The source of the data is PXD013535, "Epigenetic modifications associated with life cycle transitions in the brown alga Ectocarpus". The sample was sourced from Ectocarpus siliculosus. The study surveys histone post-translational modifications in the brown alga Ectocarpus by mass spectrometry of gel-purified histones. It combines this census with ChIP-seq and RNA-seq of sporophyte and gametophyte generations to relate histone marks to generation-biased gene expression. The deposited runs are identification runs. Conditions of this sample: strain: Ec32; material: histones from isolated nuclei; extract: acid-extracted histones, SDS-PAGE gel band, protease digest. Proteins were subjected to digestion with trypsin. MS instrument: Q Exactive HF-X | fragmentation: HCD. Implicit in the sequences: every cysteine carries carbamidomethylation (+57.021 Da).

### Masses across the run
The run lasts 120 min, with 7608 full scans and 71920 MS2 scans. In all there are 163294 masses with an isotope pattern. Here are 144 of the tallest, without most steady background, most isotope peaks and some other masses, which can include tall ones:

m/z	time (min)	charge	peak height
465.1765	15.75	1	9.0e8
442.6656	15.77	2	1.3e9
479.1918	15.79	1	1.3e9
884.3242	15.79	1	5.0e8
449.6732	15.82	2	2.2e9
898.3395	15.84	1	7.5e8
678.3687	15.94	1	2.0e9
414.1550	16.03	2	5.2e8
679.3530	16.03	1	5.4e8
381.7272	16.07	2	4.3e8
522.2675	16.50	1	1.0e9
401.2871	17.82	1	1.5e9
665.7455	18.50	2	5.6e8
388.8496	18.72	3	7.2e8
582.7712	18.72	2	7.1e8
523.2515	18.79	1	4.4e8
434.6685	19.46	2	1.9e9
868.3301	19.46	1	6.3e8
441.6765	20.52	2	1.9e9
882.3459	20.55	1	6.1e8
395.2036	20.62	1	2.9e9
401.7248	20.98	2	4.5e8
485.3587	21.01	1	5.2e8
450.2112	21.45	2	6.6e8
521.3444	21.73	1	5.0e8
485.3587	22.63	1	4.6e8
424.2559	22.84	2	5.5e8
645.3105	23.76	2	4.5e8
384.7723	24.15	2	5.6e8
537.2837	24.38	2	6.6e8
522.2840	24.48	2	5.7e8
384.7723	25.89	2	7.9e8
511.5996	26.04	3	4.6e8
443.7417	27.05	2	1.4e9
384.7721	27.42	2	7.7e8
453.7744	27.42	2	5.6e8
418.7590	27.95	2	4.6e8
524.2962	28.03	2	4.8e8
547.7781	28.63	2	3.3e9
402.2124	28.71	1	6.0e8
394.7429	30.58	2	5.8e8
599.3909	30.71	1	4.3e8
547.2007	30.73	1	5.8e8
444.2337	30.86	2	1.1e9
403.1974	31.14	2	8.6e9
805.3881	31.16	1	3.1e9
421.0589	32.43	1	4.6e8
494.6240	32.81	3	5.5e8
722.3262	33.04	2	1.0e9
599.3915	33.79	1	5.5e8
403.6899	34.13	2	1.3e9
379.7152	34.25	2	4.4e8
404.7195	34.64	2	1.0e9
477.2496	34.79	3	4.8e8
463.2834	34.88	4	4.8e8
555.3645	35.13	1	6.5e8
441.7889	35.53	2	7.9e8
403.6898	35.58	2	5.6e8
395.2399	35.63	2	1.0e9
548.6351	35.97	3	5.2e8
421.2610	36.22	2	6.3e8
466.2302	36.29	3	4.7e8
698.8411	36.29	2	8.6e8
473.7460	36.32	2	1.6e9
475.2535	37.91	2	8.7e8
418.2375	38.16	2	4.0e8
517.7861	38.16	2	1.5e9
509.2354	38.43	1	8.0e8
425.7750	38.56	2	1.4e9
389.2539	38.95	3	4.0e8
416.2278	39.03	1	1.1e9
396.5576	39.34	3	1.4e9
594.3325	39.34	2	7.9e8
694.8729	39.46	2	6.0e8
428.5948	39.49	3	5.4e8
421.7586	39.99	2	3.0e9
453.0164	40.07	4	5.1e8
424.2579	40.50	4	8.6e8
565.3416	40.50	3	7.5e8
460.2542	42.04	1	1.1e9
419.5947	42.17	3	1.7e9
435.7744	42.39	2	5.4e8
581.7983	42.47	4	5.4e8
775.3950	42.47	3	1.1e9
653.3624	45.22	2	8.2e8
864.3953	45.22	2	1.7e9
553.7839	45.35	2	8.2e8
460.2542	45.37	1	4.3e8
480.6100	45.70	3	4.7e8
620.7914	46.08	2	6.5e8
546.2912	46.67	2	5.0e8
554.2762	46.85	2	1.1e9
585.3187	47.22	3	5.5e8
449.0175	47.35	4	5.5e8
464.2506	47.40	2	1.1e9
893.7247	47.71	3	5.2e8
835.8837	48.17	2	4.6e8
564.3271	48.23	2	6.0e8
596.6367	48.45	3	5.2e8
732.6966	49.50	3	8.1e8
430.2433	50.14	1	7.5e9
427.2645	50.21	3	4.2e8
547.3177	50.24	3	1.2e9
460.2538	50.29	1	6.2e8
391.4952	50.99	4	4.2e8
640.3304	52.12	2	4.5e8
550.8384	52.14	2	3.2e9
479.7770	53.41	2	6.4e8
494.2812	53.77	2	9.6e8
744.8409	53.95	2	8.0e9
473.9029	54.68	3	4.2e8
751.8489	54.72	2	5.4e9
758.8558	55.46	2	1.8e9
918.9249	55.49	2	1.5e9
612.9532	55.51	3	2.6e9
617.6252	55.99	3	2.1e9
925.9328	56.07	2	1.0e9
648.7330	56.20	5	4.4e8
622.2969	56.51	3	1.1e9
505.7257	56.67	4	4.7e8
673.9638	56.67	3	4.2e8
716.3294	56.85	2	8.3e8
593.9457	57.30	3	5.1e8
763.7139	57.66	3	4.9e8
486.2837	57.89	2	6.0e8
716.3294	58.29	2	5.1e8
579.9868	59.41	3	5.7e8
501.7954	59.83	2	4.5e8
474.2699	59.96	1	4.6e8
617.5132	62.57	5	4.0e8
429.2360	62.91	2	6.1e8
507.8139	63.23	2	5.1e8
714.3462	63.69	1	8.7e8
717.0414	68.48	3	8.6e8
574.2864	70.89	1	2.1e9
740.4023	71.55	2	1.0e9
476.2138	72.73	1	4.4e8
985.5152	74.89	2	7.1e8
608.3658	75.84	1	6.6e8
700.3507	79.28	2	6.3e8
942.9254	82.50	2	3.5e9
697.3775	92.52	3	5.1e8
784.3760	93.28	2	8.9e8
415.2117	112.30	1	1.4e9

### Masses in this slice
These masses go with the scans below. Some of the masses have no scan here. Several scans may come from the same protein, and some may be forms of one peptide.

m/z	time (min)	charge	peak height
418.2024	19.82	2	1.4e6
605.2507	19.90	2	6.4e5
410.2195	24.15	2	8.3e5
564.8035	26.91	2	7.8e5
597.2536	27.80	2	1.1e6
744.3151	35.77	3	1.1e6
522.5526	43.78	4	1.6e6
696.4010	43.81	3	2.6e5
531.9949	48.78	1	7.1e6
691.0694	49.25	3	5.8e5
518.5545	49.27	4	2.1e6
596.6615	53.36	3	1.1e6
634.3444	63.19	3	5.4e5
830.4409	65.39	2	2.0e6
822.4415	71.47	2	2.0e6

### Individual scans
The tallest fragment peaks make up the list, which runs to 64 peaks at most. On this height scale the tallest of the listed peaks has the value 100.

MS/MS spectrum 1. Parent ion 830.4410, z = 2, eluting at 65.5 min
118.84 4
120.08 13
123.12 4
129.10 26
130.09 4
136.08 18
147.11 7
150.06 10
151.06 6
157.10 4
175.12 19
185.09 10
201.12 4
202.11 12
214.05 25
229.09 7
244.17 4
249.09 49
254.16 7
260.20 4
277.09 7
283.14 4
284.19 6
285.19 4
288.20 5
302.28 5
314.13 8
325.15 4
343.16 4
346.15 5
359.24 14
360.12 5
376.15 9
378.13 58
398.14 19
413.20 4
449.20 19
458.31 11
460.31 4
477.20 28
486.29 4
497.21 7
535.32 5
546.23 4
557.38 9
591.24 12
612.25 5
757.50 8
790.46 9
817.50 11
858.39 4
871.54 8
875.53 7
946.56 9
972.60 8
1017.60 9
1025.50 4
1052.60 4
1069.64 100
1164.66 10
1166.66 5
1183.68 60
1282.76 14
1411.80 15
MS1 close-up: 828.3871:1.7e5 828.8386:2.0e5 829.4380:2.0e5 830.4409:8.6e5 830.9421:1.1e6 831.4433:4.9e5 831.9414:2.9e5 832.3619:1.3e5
Peak annotations:
175.12: y1
185.09: b2-CH4SO
201.12: int. SI
249.09: b2
277.09: int. M(ox)E
288.20: y2
314.13: b3-CH4SO
325.15: int. EVN-H2O
343.16: int. EVN
359.24: y3
360.12: b3-H2O
376.15: int. M(ox)EV
378.13: b3
413.20: b4-CH4SO
449.20: a4
458.31: y4
477.20: b4
535.32: y10++
557.38: y5
591.24: b5
757.50: y7
871.54: y8
1052.60: y10-NH3
1069.64: y10
1166.66: y11-NH3
1183.68: y11
1282.76: y12
1411.80: y13
Peptide call: TM(ox)EVNPTNSIVVALR (confidence 0.99)
Source protein: Heat shock protein 90 (HSP2, D7FJU9)

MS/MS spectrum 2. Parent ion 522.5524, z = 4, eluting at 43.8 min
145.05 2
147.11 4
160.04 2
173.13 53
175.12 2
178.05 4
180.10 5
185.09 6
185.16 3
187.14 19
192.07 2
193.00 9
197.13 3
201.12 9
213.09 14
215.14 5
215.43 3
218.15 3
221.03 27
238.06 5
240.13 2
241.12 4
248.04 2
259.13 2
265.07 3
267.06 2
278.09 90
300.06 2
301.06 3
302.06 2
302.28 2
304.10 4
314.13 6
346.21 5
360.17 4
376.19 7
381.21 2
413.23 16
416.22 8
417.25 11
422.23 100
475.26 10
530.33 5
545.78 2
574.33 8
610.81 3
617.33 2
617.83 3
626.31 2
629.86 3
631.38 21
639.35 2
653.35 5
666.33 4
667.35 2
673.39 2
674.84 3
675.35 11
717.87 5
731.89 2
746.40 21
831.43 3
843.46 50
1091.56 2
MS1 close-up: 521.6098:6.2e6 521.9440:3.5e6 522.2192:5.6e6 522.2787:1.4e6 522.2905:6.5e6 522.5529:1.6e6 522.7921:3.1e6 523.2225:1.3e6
Peak annotations:
175.12: y1
197.13: b2-CH4SO
376.19: y3
475.26: y4
574.33: y5
617.33: b5
629.86: y11++
673.39: y6
Peptide call: LM(ox)KEVLVDKVDKVVVSNR (confidence 0.90)
Source protein: Heat shock protein 90 (HSP2, D7FJU9)

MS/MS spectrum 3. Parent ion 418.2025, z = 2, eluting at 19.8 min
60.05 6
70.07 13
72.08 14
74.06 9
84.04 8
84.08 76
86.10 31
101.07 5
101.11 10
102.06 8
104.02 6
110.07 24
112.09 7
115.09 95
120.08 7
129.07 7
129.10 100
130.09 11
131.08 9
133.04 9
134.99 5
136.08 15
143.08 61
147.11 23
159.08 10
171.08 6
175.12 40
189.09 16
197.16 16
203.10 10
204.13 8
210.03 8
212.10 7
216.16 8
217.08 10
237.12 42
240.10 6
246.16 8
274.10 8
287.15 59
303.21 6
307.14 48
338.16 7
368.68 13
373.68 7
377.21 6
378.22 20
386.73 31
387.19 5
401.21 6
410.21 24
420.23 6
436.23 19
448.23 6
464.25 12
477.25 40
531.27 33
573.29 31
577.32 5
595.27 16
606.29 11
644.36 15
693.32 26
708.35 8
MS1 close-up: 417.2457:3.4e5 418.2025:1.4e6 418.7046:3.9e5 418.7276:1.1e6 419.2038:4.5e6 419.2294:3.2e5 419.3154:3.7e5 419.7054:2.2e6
Peak annotations:
60.05: S immonium
84.04: E-H2O immonium
84.08: K-NH3 immonium
86.10: L/I immonium
101.11: K immonium
102.06: E immonium
115.09: a2
129.10: y1-H2O
130.09: y1-NH3
133.04: C(cam) immonium
143.08: b2
147.11: y1
212.10: b3-H2O
274.10: int. SEG
307.14: y2
338.16: y6-H2O++
373.68: y7-H2O++
387.19: int. SEGL
420.23: y3
477.25: y4
606.29: y5
693.32: y6
Peptide call: AASEGLCK (confidence 0.99)
Source protein: Heat shock protein 90 (HSP2, D7FJU9)

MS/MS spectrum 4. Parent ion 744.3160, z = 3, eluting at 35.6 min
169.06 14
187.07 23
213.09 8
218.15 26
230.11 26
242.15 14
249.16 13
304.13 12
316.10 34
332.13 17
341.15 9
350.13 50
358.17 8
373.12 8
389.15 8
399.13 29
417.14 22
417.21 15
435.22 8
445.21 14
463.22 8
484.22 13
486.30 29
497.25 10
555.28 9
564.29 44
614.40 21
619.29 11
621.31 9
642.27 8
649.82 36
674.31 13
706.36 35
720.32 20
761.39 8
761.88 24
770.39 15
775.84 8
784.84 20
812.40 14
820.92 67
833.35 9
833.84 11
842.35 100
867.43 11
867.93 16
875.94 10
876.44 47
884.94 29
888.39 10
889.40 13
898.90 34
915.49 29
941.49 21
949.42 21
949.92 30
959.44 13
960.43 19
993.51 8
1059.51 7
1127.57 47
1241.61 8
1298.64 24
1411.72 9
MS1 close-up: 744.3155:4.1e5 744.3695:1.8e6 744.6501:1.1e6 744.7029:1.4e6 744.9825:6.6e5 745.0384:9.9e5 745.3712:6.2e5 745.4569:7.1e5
Peak annotations:
169.06: b2-H2O
187.07: b2
218.15: y2
316.10: b3-H2O
417.14: b4-H2O
497.25: y8++
619.29: y10++
720.32: y12++
775.84: y13-H2O++
784.84: y13++
833.35: y14-H2O++
833.84: y14-NH3++
842.35: y14++
898.90: y15++
949.42: y16++
949.92: y16++ iso1
993.51: y8
Peptide call: EGM(ox)TIDESDEDNK(me)NFEEAK (confidence 0.98)
Source protein: Heat shock protein 90 (HSP2, D7FJU9)
Likely also present: EGYLQTQIGNPDGEDKPNKK/3 at m/z 744.37, with b3 350.13, b4 463.22, y4 486.30, y5 614.40, y8 915.49, y10 1127.57, y11 1241.61, y12 1298.64, y13 1411.72

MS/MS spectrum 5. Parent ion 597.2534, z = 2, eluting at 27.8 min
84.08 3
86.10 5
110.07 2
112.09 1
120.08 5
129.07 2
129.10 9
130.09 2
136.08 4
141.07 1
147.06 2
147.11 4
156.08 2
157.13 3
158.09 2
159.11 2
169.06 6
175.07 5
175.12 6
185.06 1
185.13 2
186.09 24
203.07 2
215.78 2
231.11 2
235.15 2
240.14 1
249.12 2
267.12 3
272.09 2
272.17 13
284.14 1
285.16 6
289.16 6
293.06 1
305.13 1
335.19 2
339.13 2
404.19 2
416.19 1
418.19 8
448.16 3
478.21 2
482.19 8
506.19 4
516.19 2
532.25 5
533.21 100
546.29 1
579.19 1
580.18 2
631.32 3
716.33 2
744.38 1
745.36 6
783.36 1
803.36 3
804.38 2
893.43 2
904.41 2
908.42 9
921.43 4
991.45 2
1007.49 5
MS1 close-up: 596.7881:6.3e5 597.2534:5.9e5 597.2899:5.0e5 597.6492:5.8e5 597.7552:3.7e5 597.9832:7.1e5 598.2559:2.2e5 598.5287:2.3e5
Peak annotations:
84.08: K-NH3 immonium
129.10: y1-H2O
130.09: y1-NH3
136.08: Y immonium
147.11: y1
175.07: a2
185.06: b2-H2O
203.07: b2
272.09: b3-H2O
335.19: y3
716.33: y6
803.36: y7
904.41: y8
991.45: y9
Peptide call: DSSTSSYMTSK (confidence 0.90)
Source protein: Heat shock protein 90 (HSP2, D7FJU9)

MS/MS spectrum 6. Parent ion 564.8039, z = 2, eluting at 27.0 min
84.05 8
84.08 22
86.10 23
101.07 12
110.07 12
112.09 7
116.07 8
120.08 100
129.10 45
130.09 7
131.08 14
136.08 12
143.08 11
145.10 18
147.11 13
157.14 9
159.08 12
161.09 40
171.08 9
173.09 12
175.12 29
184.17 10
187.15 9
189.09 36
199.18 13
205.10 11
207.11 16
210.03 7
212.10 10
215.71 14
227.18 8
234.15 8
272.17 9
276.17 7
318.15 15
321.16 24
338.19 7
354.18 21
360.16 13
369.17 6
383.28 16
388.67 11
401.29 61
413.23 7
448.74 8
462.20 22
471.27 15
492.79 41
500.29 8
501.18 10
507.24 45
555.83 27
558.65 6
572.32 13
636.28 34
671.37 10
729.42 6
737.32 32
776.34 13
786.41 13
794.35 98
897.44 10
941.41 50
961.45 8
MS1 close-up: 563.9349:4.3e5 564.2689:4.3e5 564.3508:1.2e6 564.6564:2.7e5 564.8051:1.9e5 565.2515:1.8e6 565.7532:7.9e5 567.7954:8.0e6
Peak annotations:
84.05: Q-NH3 immonium
86.10: L/I immonium
101.07: Q immonium
112.09: R-NH3 immonium
175.12: y1
187.15: a2
448.74: y8-H2O++
471.27: y4
572.32: y5
786.41: y7
897.44: y8-NH3
Peptide call: ITQDVTPAQR (confidence 0.90)
Source protein: Uncharacterized protein (Esi_0074_0057, D8LSK3)

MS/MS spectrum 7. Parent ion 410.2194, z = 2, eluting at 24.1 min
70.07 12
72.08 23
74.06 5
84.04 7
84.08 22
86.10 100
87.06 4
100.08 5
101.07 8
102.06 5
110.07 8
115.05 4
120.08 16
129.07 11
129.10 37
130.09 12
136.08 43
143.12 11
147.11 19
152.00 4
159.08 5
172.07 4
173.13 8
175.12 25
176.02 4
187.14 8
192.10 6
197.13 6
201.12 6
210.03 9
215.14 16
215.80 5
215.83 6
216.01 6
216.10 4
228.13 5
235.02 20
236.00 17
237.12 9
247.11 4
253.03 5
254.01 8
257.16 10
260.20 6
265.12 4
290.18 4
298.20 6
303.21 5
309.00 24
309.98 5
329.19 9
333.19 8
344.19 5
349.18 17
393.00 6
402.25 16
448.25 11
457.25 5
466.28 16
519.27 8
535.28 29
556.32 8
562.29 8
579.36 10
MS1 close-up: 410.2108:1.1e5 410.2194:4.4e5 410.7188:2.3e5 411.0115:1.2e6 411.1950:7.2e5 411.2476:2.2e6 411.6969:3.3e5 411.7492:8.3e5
Peak annotations:
72.08: V immonium
86.10: L/I immonium
87.06: N immonium
175.12: y1
329.19: y6-H2O++
349.18: y3
448.25: y4
562.29: y5
Peptide call: SGLNVSSR (confidence 0.70); none of these (confidence 0.30)
Source protein: glutamine--tRNA ligase (GLNRS, D7FJX2), if the peptide is right

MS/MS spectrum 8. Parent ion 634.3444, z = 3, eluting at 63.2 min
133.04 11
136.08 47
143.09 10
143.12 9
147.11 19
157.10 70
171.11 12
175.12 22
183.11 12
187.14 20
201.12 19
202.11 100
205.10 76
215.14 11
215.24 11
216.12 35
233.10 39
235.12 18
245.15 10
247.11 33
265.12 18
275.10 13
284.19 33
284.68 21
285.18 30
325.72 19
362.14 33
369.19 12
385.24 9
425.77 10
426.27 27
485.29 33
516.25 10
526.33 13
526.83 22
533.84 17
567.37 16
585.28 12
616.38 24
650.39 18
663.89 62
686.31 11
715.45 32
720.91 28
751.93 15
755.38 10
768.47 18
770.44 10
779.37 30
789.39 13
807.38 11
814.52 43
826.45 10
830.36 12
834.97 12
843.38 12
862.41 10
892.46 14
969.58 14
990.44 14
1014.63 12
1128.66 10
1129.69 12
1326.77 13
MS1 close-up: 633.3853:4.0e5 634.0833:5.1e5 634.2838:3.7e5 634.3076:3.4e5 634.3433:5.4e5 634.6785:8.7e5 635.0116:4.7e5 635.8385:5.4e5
Peak annotations:
147.11: y1
205.10: a2
233.10: b2
362.14: b3
616.38: y5
663.89: y12++
715.45: y6
720.91: y13++
770.44: y14++
814.52: y7
826.45: y15-NH3++
834.97: y15++
1014.63: y9
1326.77: y12
Peptide call: TMEVNPTNSIVVALREK (confidence 0.99)
Source protein: Heat shock protein 90 (HSP2, D7FJU9)

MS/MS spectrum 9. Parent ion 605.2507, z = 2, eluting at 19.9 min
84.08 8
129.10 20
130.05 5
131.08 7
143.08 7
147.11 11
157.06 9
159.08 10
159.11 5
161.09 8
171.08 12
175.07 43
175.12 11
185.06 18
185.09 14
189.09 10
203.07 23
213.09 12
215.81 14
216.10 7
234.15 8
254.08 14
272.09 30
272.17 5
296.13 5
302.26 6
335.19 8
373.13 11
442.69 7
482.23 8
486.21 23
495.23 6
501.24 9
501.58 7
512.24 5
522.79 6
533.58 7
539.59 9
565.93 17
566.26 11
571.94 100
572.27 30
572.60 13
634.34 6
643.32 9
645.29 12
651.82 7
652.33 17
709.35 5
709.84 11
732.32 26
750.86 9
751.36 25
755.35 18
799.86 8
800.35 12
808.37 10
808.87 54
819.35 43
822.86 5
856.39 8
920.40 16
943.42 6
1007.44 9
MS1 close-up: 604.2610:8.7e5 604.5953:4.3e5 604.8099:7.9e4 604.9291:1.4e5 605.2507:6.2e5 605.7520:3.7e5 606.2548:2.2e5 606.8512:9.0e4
Compared with scan 5, this peptide measures about 15.99 Da heavier. Shared peaks include scan 5's b2, y1 and y3. Moved by the same mass: scan 5's y6 to 732.32, y7 to 819.35, y8 to 920.40, y9 to 1007.44.
Peak annotations:
84.08: K-NH3 immonium
129.10: y1-H2O
147.11: y1
175.07: a2
185.06: b2-H2O
203.07: b2
234.15: y2
272.09: b3-H2O
335.19: y3
373.13: b4-H2O
482.23: y4
645.29: y5
732.32: y6
755.35: y7-CH4SO
819.35: y7
920.40: y8
1007.44: y9
Peptide call: DSSTSSYM(ox)TSK (confidence 0.99)
Source protein: Heat shock protein 90 (HSP2, D7FJU9)

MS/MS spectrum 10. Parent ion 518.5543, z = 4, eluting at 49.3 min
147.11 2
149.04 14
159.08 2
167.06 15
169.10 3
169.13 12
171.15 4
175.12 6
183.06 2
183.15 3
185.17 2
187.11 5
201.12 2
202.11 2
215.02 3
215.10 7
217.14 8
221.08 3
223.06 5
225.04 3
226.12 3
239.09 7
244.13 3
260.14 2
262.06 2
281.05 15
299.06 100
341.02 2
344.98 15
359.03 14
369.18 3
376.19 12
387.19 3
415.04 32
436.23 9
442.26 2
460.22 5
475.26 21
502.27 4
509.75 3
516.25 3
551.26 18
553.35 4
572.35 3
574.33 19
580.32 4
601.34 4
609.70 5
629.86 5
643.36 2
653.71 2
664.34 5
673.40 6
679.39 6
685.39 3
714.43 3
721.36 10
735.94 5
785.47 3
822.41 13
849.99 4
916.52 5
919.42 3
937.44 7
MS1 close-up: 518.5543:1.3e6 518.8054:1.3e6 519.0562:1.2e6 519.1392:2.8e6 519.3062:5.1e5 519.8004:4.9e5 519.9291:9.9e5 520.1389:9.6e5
Against scan 2, this peptide measures about 15.99 Da lighter. Recurring here: that scan's y1, y3, y4, y5, y6 and y11++. Shifted by that mass: scan 2's b5 to 601.34.
Peak annotations:
175.12: y1
217.14: a2
376.19: y3
442.26: int. VDKV
475.26: y4
502.27: b4
572.35: y10++
574.33: y5
601.34: b5
609.70: y16+++
629.86: y11++
673.40: y6
679.39: y12++
714.43: b6
735.94: y13++
785.47: y14++
849.99: y15++
916.52: y8
Peptide call: LMKEVLVDKVDKVVVSNR (confidence 0.99)
Source protein: Heat shock protein 90 (HSP2, D7FJU9)

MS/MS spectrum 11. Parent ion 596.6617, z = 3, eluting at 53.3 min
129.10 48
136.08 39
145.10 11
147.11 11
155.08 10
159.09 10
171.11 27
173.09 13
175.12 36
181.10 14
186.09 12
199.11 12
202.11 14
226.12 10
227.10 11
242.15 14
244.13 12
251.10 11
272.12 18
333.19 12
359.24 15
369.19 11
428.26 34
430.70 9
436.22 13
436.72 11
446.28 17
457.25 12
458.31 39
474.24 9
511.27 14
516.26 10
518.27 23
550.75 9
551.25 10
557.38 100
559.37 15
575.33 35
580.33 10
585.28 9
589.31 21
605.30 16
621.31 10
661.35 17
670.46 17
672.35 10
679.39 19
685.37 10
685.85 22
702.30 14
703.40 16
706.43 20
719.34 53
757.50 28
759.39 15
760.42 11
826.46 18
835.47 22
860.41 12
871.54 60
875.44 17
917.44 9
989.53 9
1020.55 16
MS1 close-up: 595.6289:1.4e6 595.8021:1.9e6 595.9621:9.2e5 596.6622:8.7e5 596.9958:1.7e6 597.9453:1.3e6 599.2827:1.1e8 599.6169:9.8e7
Relative to scan 1, this peptide measures about 128.10 Da heavier. The peaks in common include scan 1's y1, y3, y4, y5, y7 and y8. Shifted by that mass: that scan's b4 to 605.30 (b5 here), b5 to 719.34 (b6 here).
Peak annotations:
175.12: y1
359.24: y3
458.31: y4
550.75: b10-H2O++
551.25: b10-NH3++
557.38: y5
575.33: parent-CH4SO+++
605.30: b5
670.46: y6
719.34: b6
757.50: y7
871.54: y8
917.44: b8
Peptide call: KTM(ox)EVNPTNSIVVALR (confidence 0.99)
Source protein: Heat shock protein 90 (HSP2, D7FJU9)

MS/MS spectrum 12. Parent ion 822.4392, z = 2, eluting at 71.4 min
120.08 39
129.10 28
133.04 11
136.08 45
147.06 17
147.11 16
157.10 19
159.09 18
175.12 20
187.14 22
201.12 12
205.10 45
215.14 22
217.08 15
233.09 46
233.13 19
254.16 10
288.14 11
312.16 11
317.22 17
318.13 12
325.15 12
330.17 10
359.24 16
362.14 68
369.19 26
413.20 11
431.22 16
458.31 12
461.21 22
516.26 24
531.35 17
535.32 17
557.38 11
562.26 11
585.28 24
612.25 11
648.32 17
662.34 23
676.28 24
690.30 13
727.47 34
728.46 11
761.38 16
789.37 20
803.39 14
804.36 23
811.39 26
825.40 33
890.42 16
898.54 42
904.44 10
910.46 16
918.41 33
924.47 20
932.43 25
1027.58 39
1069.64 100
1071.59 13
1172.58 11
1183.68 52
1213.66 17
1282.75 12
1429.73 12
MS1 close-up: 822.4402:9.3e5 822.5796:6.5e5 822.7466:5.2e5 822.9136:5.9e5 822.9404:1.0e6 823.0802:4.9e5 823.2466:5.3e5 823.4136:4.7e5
Compared with scan 1, the neutral mass is about 16.00 Da lighter. Shared peaks include scan 1's y1, y3, y4, y5, y10, y10++, y11 and y12. Moved by the same mass: scan 1's b2 to 233.09, b3 to 362.14.
Peak annotations:
175.12: y1
205.10: a2
233.09: b2
359.24: y3
362.14: b3
458.31: y4
461.21: b4
535.32: y10++
557.38: y5
1069.64: y10
1183.68: y11
1282.75: y12
Peptide call: TMEVNPTNSIVVALR (confidence 0.90)
Source protein: Heat shock protein 90 (HSP2, D7FJU9)
Likely also present: ITDTWEGNPVTLGLK/2 at m/z 822.44, with y1 147.11, b2 215.14, y3 317.22, b3 330.17, b4 431.22, y5 531.35, y7 727.47, y9 898.54, y10 1027.58, y11 1213.66, y13 1429.73

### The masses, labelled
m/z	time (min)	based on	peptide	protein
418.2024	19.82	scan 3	AASEGLCK	HSP2
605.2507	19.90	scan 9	DSSTSSYM(ox)TSK	HSP2
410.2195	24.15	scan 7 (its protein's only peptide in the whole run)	SGLNVSSR (uncertain)	GLNRS, if the peptide is right (rests on one peptide)
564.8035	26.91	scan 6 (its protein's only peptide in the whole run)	ITQDVTPAQR	Uncharacterized protein (D8LSK3) (rests on one peptide)
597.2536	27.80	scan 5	DSSTSSYMTSK	HSP2
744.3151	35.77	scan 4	EGM(ox)TIDESDEDNK(me)NFEEAK	HSP2
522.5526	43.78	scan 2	LM(ox)KEVLVDKVDKVVVSNR	HSP2
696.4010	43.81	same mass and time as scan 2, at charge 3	LM(ox)KEVLVDKVDKVVVSNR	HSP2
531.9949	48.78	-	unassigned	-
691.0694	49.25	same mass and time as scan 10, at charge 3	LMKEVLVDKVDKVVVSNR	HSP2
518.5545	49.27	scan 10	LMKEVLVDKVDKVVVSNR	HSP2
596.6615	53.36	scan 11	KTM(ox)EVNPTNSIVVALR	HSP2
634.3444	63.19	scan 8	TMEVNPTNSIVVALREK	HSP2
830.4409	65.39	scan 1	TM(ox)EVNPTNSIVVALR	HSP2
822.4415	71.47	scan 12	TMEVNPTNSIVVALR	HSP2

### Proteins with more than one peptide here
- Scans 1, 2, 3, 4, 5, 8, 9, 10, 11 and 12: 7 peptides of Heat shock protein 90 (HSP2, D7FJU9). These scans cover residues 530-574 and 604-632 of its 713 residues.